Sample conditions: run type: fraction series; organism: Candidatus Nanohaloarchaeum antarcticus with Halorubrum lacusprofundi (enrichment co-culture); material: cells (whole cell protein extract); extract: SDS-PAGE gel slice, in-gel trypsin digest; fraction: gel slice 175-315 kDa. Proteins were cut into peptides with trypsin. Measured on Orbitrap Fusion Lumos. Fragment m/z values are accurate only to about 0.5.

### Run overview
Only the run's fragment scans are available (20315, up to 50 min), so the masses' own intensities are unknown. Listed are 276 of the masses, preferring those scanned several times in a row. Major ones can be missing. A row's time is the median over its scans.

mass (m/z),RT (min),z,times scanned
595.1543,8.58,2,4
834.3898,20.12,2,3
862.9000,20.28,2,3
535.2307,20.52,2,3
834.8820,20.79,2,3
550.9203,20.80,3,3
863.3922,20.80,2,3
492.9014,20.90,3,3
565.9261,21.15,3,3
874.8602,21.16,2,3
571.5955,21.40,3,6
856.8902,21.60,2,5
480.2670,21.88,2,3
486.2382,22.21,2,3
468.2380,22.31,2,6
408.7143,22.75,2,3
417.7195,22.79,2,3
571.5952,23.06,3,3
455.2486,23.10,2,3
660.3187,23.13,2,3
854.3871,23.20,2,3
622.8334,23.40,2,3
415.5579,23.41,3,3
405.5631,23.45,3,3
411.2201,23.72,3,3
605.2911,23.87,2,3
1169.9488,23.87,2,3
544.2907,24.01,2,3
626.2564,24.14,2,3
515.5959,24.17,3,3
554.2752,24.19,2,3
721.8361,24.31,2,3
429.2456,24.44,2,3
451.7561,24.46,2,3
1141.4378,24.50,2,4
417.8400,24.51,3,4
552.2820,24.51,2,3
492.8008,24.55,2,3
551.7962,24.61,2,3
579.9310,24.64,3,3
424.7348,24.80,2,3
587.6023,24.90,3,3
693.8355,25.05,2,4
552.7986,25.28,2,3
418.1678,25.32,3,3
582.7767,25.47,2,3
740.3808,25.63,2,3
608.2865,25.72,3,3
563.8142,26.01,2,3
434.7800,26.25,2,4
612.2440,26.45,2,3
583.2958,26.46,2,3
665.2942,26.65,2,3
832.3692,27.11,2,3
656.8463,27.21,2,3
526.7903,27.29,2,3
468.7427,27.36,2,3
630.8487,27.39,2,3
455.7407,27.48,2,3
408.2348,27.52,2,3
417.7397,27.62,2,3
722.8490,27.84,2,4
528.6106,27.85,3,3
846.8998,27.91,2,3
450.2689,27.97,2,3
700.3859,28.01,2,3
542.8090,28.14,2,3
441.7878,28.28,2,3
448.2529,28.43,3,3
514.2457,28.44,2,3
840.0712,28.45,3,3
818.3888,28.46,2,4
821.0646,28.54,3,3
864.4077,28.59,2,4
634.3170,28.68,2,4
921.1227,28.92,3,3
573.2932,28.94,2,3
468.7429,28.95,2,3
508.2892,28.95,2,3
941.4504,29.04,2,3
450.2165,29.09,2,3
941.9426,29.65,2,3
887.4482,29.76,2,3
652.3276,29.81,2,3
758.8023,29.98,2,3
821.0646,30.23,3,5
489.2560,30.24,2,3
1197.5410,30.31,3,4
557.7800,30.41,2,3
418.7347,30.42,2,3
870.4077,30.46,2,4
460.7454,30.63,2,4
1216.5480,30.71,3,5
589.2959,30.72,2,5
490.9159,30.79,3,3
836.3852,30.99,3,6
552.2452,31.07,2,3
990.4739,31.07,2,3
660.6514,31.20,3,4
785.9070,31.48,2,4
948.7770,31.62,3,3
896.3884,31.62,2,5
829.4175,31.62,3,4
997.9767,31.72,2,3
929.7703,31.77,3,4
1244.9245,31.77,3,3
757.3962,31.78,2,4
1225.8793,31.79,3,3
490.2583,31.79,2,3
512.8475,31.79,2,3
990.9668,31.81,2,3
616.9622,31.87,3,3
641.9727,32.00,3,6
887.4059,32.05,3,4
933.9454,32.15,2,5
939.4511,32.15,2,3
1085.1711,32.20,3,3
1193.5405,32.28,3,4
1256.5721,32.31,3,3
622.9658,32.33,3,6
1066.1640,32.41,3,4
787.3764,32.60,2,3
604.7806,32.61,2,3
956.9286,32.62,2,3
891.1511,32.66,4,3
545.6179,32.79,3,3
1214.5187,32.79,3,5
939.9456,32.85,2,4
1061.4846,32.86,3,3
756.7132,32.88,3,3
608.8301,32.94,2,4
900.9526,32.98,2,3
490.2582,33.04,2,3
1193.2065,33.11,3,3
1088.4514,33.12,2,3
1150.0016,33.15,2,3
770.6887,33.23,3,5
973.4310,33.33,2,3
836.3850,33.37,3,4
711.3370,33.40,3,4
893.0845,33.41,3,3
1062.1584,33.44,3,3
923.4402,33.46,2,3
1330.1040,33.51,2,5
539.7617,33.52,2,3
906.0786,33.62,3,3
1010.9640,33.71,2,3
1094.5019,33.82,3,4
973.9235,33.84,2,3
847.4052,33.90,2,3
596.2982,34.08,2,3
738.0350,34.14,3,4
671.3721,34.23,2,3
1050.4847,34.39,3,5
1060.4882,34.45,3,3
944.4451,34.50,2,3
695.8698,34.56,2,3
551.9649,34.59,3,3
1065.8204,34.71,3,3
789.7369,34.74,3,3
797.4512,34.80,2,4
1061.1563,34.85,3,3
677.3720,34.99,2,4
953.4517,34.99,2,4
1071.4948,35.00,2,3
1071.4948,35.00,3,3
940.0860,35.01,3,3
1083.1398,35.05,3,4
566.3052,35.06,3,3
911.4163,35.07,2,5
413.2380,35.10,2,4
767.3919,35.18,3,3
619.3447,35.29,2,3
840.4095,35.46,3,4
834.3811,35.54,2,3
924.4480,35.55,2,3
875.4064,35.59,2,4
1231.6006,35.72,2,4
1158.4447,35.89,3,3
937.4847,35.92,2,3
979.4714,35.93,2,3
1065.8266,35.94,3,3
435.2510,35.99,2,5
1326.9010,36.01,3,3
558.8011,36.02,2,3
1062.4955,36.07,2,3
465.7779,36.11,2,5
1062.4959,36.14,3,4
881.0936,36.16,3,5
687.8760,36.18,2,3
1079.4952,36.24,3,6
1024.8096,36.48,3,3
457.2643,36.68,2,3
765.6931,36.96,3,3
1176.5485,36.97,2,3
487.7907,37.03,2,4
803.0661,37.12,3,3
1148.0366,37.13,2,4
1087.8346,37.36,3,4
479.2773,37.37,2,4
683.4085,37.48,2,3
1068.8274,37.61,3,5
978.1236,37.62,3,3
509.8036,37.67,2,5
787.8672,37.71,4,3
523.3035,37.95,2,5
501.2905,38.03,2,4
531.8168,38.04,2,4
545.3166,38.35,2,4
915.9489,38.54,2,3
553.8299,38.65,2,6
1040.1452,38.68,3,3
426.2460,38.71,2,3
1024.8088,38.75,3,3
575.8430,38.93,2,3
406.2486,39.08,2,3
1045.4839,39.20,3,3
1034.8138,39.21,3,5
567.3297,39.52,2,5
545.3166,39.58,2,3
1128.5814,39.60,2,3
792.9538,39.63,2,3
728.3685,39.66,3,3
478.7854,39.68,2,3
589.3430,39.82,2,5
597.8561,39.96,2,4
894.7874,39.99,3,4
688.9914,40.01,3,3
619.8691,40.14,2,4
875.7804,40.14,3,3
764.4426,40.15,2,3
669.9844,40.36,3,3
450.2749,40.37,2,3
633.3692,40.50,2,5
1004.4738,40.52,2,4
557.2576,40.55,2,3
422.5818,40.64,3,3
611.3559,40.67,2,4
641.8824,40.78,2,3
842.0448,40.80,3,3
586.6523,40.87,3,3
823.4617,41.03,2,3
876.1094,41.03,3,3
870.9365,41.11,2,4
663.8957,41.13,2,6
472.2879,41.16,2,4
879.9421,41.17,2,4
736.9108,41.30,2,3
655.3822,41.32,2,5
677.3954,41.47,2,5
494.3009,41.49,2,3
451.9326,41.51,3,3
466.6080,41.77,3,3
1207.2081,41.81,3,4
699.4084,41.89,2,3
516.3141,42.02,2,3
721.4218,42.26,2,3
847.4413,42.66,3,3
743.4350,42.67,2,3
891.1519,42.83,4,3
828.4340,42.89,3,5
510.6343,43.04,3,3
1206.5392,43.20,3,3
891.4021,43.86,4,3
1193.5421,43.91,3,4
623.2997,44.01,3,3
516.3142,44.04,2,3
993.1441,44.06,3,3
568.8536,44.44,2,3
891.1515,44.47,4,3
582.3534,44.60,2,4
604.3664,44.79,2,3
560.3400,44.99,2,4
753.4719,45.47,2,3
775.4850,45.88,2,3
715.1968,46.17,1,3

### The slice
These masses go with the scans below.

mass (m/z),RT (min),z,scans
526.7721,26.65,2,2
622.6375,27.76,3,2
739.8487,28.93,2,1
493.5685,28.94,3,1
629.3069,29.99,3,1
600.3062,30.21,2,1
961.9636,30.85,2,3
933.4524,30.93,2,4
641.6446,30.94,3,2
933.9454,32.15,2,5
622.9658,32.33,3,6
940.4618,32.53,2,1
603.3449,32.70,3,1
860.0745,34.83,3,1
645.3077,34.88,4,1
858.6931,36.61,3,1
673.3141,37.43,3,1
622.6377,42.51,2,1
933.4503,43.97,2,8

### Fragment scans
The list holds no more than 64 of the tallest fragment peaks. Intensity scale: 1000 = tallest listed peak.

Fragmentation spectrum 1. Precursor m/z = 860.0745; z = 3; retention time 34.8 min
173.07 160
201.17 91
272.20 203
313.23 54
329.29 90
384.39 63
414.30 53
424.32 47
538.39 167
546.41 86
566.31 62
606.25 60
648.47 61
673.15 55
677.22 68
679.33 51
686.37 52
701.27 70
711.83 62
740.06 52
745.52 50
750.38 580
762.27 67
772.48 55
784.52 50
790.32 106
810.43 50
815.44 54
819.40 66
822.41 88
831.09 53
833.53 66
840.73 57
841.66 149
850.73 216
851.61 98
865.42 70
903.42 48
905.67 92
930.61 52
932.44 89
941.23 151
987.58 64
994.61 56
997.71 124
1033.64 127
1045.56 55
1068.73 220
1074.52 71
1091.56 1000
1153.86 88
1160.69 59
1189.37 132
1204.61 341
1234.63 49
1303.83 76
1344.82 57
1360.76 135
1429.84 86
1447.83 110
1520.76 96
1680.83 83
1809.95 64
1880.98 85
Suggested sequence: TVAGIAAIAEC(+57.02)C(+57.02)GVLPEDPDHEPR selected as M+1 (confident, 99%)
Peak annotations: 538.39 = y4, 750.38 = y6, 865.42 = y7, 994.61 = y8, 1091.56 = y9, 546.41 = y9 2+, 1204.61 = y10, 1303.83 = y11, 1360.76 = y12, 1520.76 = y13, 1680.83 = y14, 1880.98 = y16, 941.23 = y16 2+, 997.71 = y17 2+, 1068.73 = y19 2+, 1189.37 = y22 2+, 201.17 = b2, 329.29 = b4, 1074.52 = y9-NH3, 424.32 = b5-H2O, 566.31 = b7-H2O, 173.07 = a2, 414.30 = a5, 272.20 = y2 or b3, 905.67 = y15 2+ or b18-H2O 2+, 1153.86 = y21 2+ or b22 2+

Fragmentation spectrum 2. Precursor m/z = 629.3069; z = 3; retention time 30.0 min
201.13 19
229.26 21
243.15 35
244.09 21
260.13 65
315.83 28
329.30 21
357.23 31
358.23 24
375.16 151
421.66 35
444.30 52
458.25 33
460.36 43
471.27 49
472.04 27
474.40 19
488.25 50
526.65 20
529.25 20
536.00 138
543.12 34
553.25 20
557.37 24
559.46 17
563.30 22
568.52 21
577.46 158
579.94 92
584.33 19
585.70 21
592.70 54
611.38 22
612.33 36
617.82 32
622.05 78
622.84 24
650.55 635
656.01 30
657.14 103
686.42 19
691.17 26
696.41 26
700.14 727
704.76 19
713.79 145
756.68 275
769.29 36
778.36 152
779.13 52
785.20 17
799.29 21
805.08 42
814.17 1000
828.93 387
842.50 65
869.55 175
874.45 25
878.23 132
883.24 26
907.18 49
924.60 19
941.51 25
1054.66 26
Suggested sequence: MQDIVGGDEVPDADRLR (confident, 99%)
Peak annotations: 444.30 = y3, 842.50 = y7, 941.51 = y8, 536.00 = y9 2+, 622.05 = y11 2+, 650.55 = y12 2+, 700.14 = y13 2+, 756.68 = y14 2+, 814.17 = y15 2+, 878.23 = y16 2+, 260.13 = b2, 375.16 = b3, 488.25 = b4, 243.15 = b2-NH3, 579.94 = y16-H2O 3+ or y16-NH3 3+

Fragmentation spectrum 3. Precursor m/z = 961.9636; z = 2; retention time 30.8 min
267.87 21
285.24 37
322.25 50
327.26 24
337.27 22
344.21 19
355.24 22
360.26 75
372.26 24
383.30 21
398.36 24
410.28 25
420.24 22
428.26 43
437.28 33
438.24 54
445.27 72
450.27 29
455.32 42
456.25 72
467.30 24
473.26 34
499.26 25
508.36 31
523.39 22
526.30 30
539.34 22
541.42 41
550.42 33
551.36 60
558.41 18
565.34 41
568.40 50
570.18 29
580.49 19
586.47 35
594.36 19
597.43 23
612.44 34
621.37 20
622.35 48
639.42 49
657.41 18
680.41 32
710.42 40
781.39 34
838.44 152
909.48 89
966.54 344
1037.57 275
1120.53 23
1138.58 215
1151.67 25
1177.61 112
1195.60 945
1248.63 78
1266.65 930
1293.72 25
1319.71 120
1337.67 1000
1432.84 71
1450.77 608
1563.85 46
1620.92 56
Suggested sequence: TSNGLLAAGTAGAGTDGE(+57.02)FR (likely, 75%) or TSNGLLAAGTAGAGTD(+57.02)GEFR (unlikely, 15%)
Positional isomers that this scan does not fully resolve.
Peak annotations for the leading candidate: 322.25 = y2, 508.36 = y3, 565.34 = y4, 680.41 = y5, 781.39 = y6, 838.44 = y7, 909.48 = y8, 966.54 = y9, 1037.57 = y10, 1138.58 = y11, 1195.60 = y12, 1266.65 = y13, 1337.67 = y14, 1450.77 = y15, 1563.85 = y16, 1620.92 = y17, 360.26 = b4, 473.26 = b5, 586.47 = b6, 657.41 = b7, 1120.53 = y11-H2O, 1177.61 = y12-H2O, 1248.63 = y13-H2O, 1319.71 = y14-H2O, 1432.84 = y15-H2O, 285.24 = b3-H2O, 455.32 = b5-H2O, 456.25 = b5-NH3, 568.40 = b6-H2O, 639.42 = b7-H2O, 710.42 = b8-H2O, 445.27 = a5, 558.41 = a6

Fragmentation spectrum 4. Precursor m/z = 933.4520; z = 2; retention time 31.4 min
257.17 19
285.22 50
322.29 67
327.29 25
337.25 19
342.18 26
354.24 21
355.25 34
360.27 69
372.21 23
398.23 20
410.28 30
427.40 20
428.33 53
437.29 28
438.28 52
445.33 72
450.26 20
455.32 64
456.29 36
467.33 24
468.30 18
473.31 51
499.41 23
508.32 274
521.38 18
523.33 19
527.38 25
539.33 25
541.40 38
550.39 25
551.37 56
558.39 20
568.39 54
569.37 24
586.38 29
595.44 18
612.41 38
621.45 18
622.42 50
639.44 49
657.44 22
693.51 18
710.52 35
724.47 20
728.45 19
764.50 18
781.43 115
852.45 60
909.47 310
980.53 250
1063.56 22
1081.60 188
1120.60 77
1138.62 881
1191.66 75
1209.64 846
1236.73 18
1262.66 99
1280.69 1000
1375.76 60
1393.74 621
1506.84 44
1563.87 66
Suggested sequence: TSNGLLAAGTAGAGTDGEFR (confident, 99%)
Peak annotations: 322.29 = y2, 508.32 = y4, 724.47 = y6, 781.43 = y7, 852.45 = y8, 909.47 = y9, 980.53 = y10, 1081.60 = y11, 541.40 = y11 2+, 1138.62 = y12, 1209.64 = y13, 1280.69 = y14, 1393.74 = y15, 1506.84 = y16, 1563.87 = y17, 360.27 = b4, 473.31 = b5, 586.38 = b6, 657.44 = b7, 728.45 = b8, 1063.56 = y11-H2O, 1120.60 = y12-H2O, 1191.66 = y13-H2O, 1262.66 = y14-H2O, 1375.76 = y15-H2O, 285.22 = b3-H2O, 342.18 = b4-H2O, 455.32 = b5-H2O, 568.39 = b6-H2O, 639.44 = b7-H2O, 710.52 = b8-H2O, 445.33 = a5, 558.39 = a6

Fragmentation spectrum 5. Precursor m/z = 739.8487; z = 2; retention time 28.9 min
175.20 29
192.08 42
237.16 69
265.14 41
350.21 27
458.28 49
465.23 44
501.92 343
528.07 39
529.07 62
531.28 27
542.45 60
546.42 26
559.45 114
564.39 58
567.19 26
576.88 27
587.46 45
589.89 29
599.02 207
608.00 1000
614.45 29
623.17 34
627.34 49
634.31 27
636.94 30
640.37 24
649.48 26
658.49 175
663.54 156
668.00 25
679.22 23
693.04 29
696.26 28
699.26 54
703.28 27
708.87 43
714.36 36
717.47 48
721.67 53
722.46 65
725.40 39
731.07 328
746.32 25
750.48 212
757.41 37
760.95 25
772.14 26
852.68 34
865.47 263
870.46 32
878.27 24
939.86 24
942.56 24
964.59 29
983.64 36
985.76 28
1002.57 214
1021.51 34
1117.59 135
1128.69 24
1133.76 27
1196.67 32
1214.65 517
Suggested sequence: YTPDHDYELLGR (confident, 99%)
Peak annotations: 175.20 = y1, 458.28 = y4, 587.46 = y5, 750.48 = y6, 865.47 = y7, 1002.57 = y8, 501.92 = y8 2+, 1117.59 = y9, 559.45 = y9 2+, 1214.65 = y10, 608.00 = y10 2+, 658.49 = y11 2+, 265.14 = b2, 614.45 = b5, 1021.51 = b8, 1196.67 = y10-H2O, 599.02 = y10-H2O 2+, 237.16 = a2, 731.07 = precursor-H2O 2+

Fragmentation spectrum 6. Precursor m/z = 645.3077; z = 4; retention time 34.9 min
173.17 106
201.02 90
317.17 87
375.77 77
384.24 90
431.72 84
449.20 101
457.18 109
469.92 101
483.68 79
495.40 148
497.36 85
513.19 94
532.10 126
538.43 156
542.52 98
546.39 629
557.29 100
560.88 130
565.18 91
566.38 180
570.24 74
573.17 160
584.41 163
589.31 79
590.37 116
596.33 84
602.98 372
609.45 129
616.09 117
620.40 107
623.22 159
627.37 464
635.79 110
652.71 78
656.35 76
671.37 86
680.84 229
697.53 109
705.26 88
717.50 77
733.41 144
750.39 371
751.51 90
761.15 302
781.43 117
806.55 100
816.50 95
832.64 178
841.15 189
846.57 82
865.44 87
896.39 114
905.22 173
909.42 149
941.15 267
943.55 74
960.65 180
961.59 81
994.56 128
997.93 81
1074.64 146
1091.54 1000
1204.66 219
Suggested sequence: TVAGIAAIAEC(+57.02)C(+57.02)GVLPEDPDHEPR selected as M+1 (confident, 99%)
Peak annotations: 538.43 = y4, 750.39 = y6, 375.77 = y6 2+, 865.44 = y7, 994.56 = y8, 1091.54 = y9, 546.39 = y9 2+, 1204.66 = y10, 602.98 = y10 2+, 652.71 = y11 2+, 680.84 = y12 2+, 761.15 = y13 2+, 841.15 = y14 2+, 941.15 = y16 2+, 584.41 = b7, 697.53 = b8, 609.45 = b12 2+, 384.24 = y3-NH3, 733.41 = y6-NH3, 495.40 = b6-H2O, 566.38 = b7-H2O, 173.17 = a2, 751.51 = y6 M+1

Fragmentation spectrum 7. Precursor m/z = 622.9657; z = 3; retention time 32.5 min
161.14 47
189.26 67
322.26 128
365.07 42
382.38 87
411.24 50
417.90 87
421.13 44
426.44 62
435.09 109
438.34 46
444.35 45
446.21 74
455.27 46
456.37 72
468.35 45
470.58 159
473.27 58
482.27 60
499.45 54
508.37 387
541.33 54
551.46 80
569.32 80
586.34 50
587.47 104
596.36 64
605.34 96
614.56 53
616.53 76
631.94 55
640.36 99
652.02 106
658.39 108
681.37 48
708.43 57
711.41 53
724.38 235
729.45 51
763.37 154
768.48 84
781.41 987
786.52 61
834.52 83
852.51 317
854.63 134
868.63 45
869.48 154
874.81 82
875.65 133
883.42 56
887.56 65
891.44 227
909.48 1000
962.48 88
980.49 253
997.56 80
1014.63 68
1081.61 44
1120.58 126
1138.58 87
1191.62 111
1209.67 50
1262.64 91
Relative to scan 4, this peptide measures about 0.99 Da heavier. Shared peaks include scan 4's y7, y8, y9, y10, y11, y11 2+, y12 and y13.
Suggested sequence: TSN(+0.98)GLLAAGTAGAGTDGEFR (possible, 55%)
Peak annotations: 322.26 = y2, 724.38 = y6, 781.41 = y7, 852.51 = y8, 909.48 = y9, 455.27 = y9 2+, 980.49 = y10, 1081.61 = y11, 541.33 = y11 2+, 1138.58 = y12, 1209.67 = y13, 883.42 = y19 2+, 189.26 = b2, 587.47 = b6, 658.39 = b7, 729.45 = b8, 786.52 = b9, 887.56 = b10, 444.35 = b10 2+, 763.37 = y7-H2O, 834.52 = y8-H2O, 891.44 = y9-H2O, 962.48 = y10-H2O, 1120.58 = y12-H2O, 1191.62 = y13-H2O, 596.36 = y13-H2O 2+, 1262.64 = y14-H2O, 631.94 = y14-H2O 2+, 569.32 = b6-H2O, 640.36 = b7-H2O, 711.41 = b8-H2O, 768.48 = b9-H2O, 869.48 = b10-H2O, 997.56 = b12-H2O, 499.45 = b12-H2O 2+, 161.14 = a2, 508.37 = y4 or b12 2+, 605.34 = y13 2+ or y5-H2O

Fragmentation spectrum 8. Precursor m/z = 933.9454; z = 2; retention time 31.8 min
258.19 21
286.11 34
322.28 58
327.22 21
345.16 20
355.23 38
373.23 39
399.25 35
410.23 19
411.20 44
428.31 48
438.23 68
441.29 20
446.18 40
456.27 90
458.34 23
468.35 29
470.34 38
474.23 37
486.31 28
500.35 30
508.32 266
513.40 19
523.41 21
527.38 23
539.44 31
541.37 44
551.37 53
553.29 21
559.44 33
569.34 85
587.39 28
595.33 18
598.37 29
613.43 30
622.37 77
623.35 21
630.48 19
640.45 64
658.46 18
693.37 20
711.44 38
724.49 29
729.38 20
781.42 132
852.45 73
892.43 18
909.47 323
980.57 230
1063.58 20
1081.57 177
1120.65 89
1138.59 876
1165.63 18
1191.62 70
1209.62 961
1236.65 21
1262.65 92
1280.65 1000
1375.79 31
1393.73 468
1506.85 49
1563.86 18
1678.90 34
Compared with scan 4, this peptide measures about 0.99 Da heavier. The peaks in common include scan 4's y11, y11 2+, y12, y13, y14, y15, y16 and y17.
Suggested sequence: TSN(+0.98)GLLAAGTAGAGTDGEFR (probable, 95%)
Peak annotations: 322.28 = y2, 508.32 = y4, 623.35 = y5, 724.49 = y6, 781.42 = y7, 852.45 = y8, 909.47 = y9, 980.57 = y10, 1081.57 = y11, 541.37 = y11 2+, 1138.59 = y12, 1209.62 = y13, 1280.65 = y14, 1393.73 = y15, 1506.85 = y16, 1563.86 = y17, 1678.90 = y18, 474.23 = b5, 587.39 = b6, 658.46 = b7, 729.38 = b8, 892.43 = y9-NH3, 1063.58 = y11-H2O, 1120.65 = y12-H2O, 1191.62 = y13-H2O, 1262.65 = y14-H2O, 1375.79 = y15-H2O, 286.11 = b3-H2O, 456.27 = b5-H2O, 569.34 = b6-H2O, 640.45 = b7-H2O, 711.44 = b8-H2O, 559.44 = a6

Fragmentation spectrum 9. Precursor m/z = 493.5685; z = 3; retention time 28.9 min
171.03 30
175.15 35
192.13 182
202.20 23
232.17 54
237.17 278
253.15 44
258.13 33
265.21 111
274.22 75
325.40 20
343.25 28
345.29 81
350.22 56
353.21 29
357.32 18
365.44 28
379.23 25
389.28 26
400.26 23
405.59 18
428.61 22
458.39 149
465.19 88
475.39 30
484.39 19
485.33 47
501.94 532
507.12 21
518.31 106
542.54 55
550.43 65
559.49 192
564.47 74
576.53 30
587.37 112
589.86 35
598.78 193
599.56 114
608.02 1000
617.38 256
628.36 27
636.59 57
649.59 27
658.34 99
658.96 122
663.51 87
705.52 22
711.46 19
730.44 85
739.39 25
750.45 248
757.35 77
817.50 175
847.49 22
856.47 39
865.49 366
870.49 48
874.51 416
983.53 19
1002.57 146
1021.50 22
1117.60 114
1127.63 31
The same neutral mass as scan 5, at another charge and at about the same time. Recurring here: scan 5's y6, y7, y8, y8 2+, y9, y9 2+, y10 2+ and y11 2+.
Suggested sequence: YTPDHDYELLGR (confident, 99%)
Peak annotations: 175.15 = y1, 232.17 = y2, 345.29 = y3, 458.39 = y4, 587.37 = y5, 750.45 = y6, 865.49 = y7, 1002.57 = y8, 501.94 = y8 2+, 1117.60 = y9, 559.49 = y9 2+, 608.02 = y10 2+, 658.34 = y11 2+, 265.21 = b2, 365.44 = b6 2+, 1021.50 = b8, 847.49 = y7-H2O, 598.78 = y10-H2O 2+, 237.17 = a2

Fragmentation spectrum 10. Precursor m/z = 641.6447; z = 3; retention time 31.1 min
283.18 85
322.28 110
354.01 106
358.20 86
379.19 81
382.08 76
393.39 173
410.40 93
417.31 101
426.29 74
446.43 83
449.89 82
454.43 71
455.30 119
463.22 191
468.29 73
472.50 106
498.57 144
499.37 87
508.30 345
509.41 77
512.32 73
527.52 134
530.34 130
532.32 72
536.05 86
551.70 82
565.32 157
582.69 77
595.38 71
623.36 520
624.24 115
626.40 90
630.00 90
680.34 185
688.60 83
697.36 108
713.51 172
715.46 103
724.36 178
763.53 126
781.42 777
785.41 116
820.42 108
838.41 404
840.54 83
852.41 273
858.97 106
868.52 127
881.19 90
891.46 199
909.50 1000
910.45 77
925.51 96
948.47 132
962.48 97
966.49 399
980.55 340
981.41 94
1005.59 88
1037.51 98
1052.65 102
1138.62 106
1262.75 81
Suggested sequence: no reliable match

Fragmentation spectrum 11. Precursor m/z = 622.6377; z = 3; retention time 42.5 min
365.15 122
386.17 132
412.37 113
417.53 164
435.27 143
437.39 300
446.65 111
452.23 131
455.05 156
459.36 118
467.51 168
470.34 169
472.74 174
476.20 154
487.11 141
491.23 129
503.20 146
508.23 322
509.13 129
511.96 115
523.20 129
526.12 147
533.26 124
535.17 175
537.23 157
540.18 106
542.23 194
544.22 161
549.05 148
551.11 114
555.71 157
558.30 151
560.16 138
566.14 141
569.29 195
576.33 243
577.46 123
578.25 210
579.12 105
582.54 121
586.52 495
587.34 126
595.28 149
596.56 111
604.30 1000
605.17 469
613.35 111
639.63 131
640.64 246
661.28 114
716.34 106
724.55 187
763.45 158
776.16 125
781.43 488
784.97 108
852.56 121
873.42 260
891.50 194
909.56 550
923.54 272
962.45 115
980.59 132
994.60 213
The same neutral mass as scan 4, at another charge, but 11 min later. The peaks in common include scan 4's b6, y6, y7, y8, y9 and y10.
Suggested sequence: TSNGLLAAGTAGAGTDGEFR (confident, 99%)
Peak annotations: 724.55 = y6, 781.43 = y7, 852.56 = y8, 909.56 = y9, 980.59 = y10, 586.52 = b6, 508.23 = y4 or b12 2+, 587.34 = b6 M+1

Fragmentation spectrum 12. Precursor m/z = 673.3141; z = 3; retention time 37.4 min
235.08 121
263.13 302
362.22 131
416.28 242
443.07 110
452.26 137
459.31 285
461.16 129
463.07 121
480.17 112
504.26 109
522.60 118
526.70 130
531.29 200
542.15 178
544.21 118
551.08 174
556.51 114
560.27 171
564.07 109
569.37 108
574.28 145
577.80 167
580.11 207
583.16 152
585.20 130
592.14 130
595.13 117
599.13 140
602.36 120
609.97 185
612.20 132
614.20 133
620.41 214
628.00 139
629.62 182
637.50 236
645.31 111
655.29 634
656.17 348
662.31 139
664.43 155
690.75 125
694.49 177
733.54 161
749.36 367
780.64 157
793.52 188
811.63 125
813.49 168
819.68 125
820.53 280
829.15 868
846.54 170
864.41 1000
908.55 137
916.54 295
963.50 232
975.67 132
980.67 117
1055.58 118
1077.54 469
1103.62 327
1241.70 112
Suggested sequence: MMVPPAWQNVDSMDAGLR (confident, 99%)
Peak annotations: 416.28 = y4, 531.29 = y5, 662.31 = y6, 749.36 = y7, 864.41 = y8, 963.50 = y9, 1077.54 = y10, 780.64 = y14 2+, 829.15 = y15 2+, 263.13 = b2, 362.22 = b3, 459.31 = b4, 813.49 = b7, 1055.58 = b9, 577.80 = b10 2+, 645.31 = y6-NH3, 235.08 = a2

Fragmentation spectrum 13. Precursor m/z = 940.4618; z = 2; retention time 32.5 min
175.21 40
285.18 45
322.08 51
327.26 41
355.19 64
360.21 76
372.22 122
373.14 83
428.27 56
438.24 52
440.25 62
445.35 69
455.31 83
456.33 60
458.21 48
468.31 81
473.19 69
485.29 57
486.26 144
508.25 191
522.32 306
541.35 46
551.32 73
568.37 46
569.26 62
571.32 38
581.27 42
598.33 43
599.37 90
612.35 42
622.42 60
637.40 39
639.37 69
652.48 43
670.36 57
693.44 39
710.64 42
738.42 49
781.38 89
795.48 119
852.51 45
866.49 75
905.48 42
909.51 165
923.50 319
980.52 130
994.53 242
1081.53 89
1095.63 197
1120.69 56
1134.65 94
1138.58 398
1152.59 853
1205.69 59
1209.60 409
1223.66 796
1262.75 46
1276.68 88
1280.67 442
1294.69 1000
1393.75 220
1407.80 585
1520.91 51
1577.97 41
Suggested sequence: no peptide assigned

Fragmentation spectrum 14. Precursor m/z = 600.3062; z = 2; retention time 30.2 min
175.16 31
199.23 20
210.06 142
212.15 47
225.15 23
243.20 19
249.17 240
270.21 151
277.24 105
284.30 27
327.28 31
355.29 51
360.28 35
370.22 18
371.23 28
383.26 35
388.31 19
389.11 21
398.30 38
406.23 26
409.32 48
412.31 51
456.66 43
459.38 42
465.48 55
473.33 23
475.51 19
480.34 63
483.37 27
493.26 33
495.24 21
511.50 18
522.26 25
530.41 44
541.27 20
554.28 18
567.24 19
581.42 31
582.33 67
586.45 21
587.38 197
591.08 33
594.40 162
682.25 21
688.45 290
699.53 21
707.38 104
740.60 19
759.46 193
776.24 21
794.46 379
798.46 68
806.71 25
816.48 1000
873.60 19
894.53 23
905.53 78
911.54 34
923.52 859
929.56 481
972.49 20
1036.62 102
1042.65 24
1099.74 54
Suggested sequence: YLESLNAYAR (confident, 99%)
Peak annotations: 175.16 = y1, 409.32 = y3, 480.34 = y4, 594.40 = y5, 707.38 = y6, 794.46 = y7, 923.52 = y8, 1036.62 = y9, 277.24 = b2, 406.23 = b3, 493.26 = b4, 905.53 = y8-H2O, 388.31 = b3-H2O, 249.17 = a2

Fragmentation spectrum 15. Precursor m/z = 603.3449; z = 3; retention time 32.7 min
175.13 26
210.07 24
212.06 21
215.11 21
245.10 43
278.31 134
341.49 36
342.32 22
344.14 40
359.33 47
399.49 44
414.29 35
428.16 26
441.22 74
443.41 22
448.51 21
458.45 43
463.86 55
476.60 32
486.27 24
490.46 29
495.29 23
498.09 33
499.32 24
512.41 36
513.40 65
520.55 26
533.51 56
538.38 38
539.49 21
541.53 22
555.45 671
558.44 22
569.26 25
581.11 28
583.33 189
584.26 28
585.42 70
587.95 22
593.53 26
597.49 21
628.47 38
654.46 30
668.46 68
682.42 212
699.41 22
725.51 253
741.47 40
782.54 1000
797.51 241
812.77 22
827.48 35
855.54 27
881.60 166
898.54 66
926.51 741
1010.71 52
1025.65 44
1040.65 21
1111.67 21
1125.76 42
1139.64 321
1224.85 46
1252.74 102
Suggested sequence: GRVQAAVDEVGGLPVIAR selected as M+1 (confident, 99%)
Peak annotations: 175.13 = y1, 359.33 = y3, 458.45 = y4, 555.45 = y5, 278.31 = y5 2+, 668.46 = y6, 725.51 = y7, 782.54 = y8, 881.60 = y9, 1010.71 = y10, 1125.76 = y11, 1224.85 = y12, 512.41 = b5, 583.33 = b6, 682.42 = b7, 797.51 = b8, 926.51 = b9, 463.86 = b9 2+, 1025.65 = b10, 513.40 = b10 2+, 1139.64 = b12, 1252.74 = b13, 538.38 = y5-NH3, 495.29 = b5-NH3, 654.46 = a7, 584.26 = b6 M+1

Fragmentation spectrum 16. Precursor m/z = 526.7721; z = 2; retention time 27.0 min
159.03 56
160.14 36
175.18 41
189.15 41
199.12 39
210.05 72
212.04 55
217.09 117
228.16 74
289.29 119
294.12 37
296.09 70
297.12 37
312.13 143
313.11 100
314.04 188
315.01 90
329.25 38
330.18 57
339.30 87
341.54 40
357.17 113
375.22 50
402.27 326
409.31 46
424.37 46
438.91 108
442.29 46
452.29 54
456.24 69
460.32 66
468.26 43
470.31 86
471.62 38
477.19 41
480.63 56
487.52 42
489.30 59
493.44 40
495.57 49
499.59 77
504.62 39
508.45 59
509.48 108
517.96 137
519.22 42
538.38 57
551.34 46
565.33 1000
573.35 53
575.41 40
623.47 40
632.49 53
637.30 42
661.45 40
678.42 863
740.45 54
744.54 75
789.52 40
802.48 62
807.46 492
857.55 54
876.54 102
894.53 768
Suggested sequence: GTSELYLNR (confident, 99%)
Peak annotations: 175.18 = y1, 289.29 = y2, 402.27 = y3, 565.33 = y4, 678.42 = y5, 807.46 = y6, 894.53 = y7, 159.03 = b2, 375.22 = b4, 661.45 = y5-NH3, 789.52 = y6-H2O, 876.54 = y7-H2O, 438.91 = y7-H2O 2+, 228.16 = b3-H2O, 357.17 = b4-H2O, 470.31 = b5-H2O, 517.96 = precursor-H2O 2+

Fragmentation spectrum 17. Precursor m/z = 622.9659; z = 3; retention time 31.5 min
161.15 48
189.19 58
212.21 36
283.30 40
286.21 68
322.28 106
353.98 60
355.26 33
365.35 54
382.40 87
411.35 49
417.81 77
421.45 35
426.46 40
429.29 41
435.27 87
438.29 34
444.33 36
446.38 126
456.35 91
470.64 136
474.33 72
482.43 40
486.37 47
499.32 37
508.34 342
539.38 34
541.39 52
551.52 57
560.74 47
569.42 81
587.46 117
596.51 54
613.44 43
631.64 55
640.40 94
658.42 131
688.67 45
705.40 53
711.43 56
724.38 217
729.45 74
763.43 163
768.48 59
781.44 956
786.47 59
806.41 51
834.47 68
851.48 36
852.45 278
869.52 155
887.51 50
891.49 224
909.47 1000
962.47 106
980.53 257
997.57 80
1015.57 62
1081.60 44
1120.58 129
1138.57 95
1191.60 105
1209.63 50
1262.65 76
Same neutral mass as scan 8, at another charge and at about the same time. The peaks in common include that scan's y7, y8, y9, y10, y11, y11 2+, y12 and y13.
Suggested sequence: TSN(+0.98)GLLAAGTAGAGTDGEFR (probable, 95%)
Peak annotations: 322.28 = y2, 508.34 = y4, 724.38 = y6, 781.44 = y7, 852.45 = y8, 909.47 = y9, 980.53 = y10, 1081.60 = y11, 541.39 = y11 2+, 1138.57 = y12, 1209.63 = y13, 189.19 = b2, 474.33 = b5, 587.46 = b6, 658.42 = b7, 729.45 = b8, 786.47 = b9, 887.51 = b10, 444.33 = b10 2+, 1015.57 = b12, 763.43 = y7-H2O, 834.47 = y8-H2O, 891.49 = y9-H2O, 962.47 = y10-H2O, 1120.58 = y12-H2O, 1191.60 = y13-H2O, 1262.65 = y14-H2O, 286.21 = b3-H2O, 456.35 = b5-H2O, 569.42 = b6-H2O, 640.40 = b7-H2O, 711.43 = b8-H2O, 768.48 = b9-H2O, 869.52 = b10-H2O, 435.27 = b10-H2O 2+, 997.57 = b12-H2O, 499.32 = b12-H2O 2+, 161.15 = a2, 446.38 = a5 or y9-H2O 2+

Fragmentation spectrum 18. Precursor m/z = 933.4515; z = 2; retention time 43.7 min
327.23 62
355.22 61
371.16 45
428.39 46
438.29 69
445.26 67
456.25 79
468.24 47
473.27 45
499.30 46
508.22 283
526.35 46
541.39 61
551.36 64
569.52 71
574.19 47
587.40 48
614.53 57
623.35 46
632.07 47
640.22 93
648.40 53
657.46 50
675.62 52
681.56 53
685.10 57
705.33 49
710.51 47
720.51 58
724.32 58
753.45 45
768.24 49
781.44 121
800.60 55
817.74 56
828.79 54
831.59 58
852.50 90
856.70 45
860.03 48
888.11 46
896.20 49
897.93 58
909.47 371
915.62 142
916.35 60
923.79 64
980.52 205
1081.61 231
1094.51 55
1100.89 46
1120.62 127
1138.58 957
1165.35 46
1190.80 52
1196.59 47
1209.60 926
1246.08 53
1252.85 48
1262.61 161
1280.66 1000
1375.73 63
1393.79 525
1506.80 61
Same precursor as scan 4, but 12 min later. Recurring here: that scan's y10, y11, y11 2+, y12, y13, y14, y15 and y16.
Suggested sequence: TSNGLLAAGTAGAGTDGEFR (confident, 99%)
Peak annotations: 508.22 = y4, 623.35 = y5, 724.32 = y6, 781.44 = y7, 852.50 = y8, 909.47 = y9, 980.52 = y10, 1081.61 = y11, 541.39 = y11 2+, 1138.58 = y12, 1209.60 = y13, 1280.66 = y14, 1393.79 = y15, 1506.80 = y16, 473.27 = b5, 657.46 = b7, 1120.62 = y12-H2O, 1262.61 = y14-H2O, 1375.73 = y15-H2O, 456.25 = b5-NH3, 710.51 = b8-H2O, 445.26 = a5

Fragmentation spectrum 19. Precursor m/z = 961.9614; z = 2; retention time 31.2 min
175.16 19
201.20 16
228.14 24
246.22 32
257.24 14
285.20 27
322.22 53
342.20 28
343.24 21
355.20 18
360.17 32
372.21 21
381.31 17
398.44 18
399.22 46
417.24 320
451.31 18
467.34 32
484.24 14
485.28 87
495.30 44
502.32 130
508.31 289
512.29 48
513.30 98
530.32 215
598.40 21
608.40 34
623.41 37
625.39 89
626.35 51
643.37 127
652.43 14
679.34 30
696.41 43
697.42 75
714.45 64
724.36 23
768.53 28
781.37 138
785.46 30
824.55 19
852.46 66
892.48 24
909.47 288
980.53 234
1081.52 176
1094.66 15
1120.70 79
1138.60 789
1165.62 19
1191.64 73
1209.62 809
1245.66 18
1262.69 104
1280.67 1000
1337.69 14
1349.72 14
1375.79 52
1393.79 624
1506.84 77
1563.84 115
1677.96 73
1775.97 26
Suggested sequence: unknown

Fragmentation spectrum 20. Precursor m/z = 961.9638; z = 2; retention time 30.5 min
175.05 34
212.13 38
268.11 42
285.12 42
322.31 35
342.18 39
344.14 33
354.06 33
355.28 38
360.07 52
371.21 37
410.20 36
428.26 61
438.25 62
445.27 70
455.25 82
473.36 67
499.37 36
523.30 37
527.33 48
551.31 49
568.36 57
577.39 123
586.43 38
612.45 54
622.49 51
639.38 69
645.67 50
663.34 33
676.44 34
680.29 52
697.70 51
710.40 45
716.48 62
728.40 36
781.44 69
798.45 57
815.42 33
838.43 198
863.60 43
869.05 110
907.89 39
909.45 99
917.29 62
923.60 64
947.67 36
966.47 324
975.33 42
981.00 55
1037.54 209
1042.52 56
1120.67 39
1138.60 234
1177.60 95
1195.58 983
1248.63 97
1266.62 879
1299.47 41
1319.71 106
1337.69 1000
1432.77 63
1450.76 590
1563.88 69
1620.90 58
Suggested sequence: TSNGLLAAGTAGAGTD(+57.02)GEFR (possible, 40%) or TSNGLLAAGTAGAGTDGE(+57.02)FR (unlikely, 35%)
Positional isomers that this scan does not fully resolve.
Peak annotations for the leading candidate: 175.05 = y1, 322.31 = y2, 680.29 = y5, 781.44 = y6, 838.43 = y7, 909.45 = y8, 966.47 = y9, 1037.54 = y10, 1138.60 = y11, 1195.58 = y12, 1266.62 = y13, 1337.69 = y14, 1450.76 = y15, 1563.88 = y16, 1620.90 = y17, 473.36 = b5, 586.43 = b6, 728.40 = b8, 663.34 = y5-NH3, 1120.67 = y11-H2O, 1177.60 = y12-H2O, 1248.63 = y13-H2O, 1319.71 = y14-H2O, 1432.77 = y15-H2O, 285.12 = b3-H2O, 342.18 = b4-H2O, 455.25 = b5-H2O, 568.36 = b6-H2O, 639.38 = b7-H2O, 710.40 = b8-H2O, 445.27 = a5

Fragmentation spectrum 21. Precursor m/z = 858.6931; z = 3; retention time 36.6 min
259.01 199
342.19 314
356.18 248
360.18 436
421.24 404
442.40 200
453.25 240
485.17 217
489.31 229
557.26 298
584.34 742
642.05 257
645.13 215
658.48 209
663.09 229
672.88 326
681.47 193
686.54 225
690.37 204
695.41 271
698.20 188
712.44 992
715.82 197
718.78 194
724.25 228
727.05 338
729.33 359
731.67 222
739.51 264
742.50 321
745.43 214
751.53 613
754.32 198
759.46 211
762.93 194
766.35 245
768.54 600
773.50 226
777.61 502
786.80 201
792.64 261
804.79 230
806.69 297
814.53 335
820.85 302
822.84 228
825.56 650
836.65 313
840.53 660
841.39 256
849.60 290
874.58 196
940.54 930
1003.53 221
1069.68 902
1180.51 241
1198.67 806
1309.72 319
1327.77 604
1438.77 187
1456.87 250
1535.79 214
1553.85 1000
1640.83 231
Suggested sequence: (+42.01)-STEESQDDSPEEEEDLQYFVR (confident, 99%)
Peak annotations: 421.24 = y3, 584.34 = y4, 712.44 = y5, 825.56 = y6, 940.54 = y7, 1069.68 = y8, 1198.67 = y9, 1327.77 = y10, 1456.87 = y11, 1553.85 = y12, 777.61 = y12 2+, 1640.83 = y13, 820.85 = y13 2+, 360.18 = b3, 489.31 = b4, 695.41 = y5-NH3, 1438.77 = y11-H2O, 1535.79 = y12-H2O, 342.19 = b3-H2O

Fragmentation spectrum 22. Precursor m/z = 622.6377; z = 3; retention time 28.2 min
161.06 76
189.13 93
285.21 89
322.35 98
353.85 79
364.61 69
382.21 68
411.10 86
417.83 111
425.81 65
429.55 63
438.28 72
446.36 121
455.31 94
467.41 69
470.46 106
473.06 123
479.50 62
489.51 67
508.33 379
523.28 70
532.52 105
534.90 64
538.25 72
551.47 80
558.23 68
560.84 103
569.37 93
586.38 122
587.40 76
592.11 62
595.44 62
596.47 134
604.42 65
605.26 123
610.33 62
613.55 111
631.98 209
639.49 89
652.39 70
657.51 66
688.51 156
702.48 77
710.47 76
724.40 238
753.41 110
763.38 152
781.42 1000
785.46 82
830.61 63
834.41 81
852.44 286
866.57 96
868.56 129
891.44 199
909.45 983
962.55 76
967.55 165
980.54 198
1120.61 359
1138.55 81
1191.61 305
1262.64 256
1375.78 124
The same precursor as scan 11, but 14 min earlier. Shared peaks include that scan's b6, y6, y7, y8, y9 and y10.
Suggested sequence: TSNGLLAAGTAGAGTDGEFR (confident, 99%)
Peak annotations: 322.35 = y2, 508.33 = y4, 724.40 = y6, 781.42 = y7, 852.44 = y8, 909.45 = y9, 980.54 = y10, 1138.55 = y12, 189.13 = b2, 586.38 = b6, 657.51 = b7, 785.46 = b9, 479.50 = b11 2+, 763.38 = y7-H2O, 834.41 = y8-H2O, 891.44 = y9-H2O, 962.55 = y10-H2O, 532.52 = y11-H2O 2+, 1120.61 = y12-H2O, 560.84 = y12-H2O 2+, 1191.61 = y13-H2O, 596.47 = y13-H2O 2+, 1262.64 = y14-H2O, 631.98 = y14-H2O 2+, 688.51 = y15-H2O 2+, 830.61 = y18-H2O 2+, 285.21 = b3-H2O, 569.37 = b6-NH3, 639.49 = b7-H2O, 710.47 = b8-H2O, 868.56 = b10-H2O, 470.46 = b11-H2O 2+, 613.55 = b15-H2O 2+, 161.06 = a2, 455.31 = b5-H2O or y9 2+, 605.26 = y13 2+ or y5-H2O

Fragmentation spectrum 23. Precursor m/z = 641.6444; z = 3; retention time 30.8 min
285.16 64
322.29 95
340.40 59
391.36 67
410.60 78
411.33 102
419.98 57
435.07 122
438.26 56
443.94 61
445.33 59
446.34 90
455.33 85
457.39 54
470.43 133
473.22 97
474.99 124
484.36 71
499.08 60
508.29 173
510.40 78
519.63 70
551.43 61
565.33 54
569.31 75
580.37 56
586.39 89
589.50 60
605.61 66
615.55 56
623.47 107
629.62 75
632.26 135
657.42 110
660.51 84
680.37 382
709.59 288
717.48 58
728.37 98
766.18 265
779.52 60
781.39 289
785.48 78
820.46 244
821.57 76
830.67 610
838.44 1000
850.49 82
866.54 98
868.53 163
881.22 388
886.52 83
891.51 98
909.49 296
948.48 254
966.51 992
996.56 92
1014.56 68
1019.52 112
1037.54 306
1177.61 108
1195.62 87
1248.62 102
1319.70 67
Relative to scan 11, this peptide measures about 57.02 Da heavier. Shared peaks include that scan's b6. Shifted by that mass: that scan's y6 to 781.39, y7 to 838.44, y8 to 909.49, y9 to 966.51, y10 to 1037.54.
Suggested sequence: TSNGLLAAGTAGAGTDGE(+57.02)FR (possible, 55%) or TSNGLLAAGTAGAGTD(+57.02)GEFR (unlikely, 35%)
Positional isomers that this scan does not fully resolve.
Peak annotations for the leading candidate: 322.29 = y2, 508.29 = y3, 565.33 = y4, 680.37 = y5, 781.39 = y6, 391.36 = y6 2+, 838.44 = y7, 419.98 = y7 2+, 909.49 = y8, 966.51 = y9, 1037.54 = y10, 1195.62 = y12, 473.22 = b5, 586.39 = b6, 657.42 = b7, 728.37 = b8, 785.48 = b9, 886.52 = b10, 443.94 = b10 2+, 1014.56 = b12, 820.46 = y7-H2O, 891.51 = y8-H2O, 948.48 = y9-H2O, 1019.52 = y10-H2O, 510.40 = y10-H2O 2+, 1177.61 = y12-H2O, 589.50 = y12-H2O 2+, 1248.62 = y13-H2O, 1319.70 = y14-H2O, 660.51 = y14-H2O 2+, 285.16 = b3-H2O, 569.31 = b6-NH3, 435.07 = b10-H2O 2+, 470.43 = b11-H2O 2+, 996.56 = b12-H2O, 445.33 = a5, 455.33 = b5-H2O or y8 2+, 821.57 = y7-H2O M+1

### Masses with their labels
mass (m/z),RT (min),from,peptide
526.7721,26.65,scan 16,GTSELYLNR
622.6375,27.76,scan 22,TSNGLLAAGTAGAGTDGEFR
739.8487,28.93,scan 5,YTPDHDYELLGR
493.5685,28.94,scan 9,YTPDHDYELLGR
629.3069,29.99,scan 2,MQDIVGGDEVPDADRLR
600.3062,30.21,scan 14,YLESLNAYAR
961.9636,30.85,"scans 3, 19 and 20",TSNGLLAAGTAGAGTDGE(+57.02)FR (site uncertain)
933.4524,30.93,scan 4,TSNGLLAAGTAGAGTDGEFR
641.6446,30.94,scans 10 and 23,TSNGLLAAGTAGAGTDGE(+57.02)FR (site uncertain)
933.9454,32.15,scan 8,TSN(+0.98)GLLAAGTAGAGTDGEFR
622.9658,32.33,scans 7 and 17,TSN(+0.98)GLLAAGTAGAGTDGEFR
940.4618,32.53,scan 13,unknown
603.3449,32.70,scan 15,GRVQAAVDEVGGLPVIAR selected as M+1
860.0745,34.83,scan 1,TVAGIAAIAEC(+57.02)C(+57.02)GVLPEDPDHEPR selected as M+1
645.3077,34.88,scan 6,TVAGIAAIAEC(+57.02)C(+57.02)GVLPEDPDHEPR selected as M+1
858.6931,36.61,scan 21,(+42.01)-STEESQDDSPEEEEDLQYFVR
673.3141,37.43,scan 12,MMVPPAWQNVDSMDAGLR
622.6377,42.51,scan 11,TSNGLLAAGTAGAGTDGEFR
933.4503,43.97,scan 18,TSNGLLAAGTAGAGTDGEFR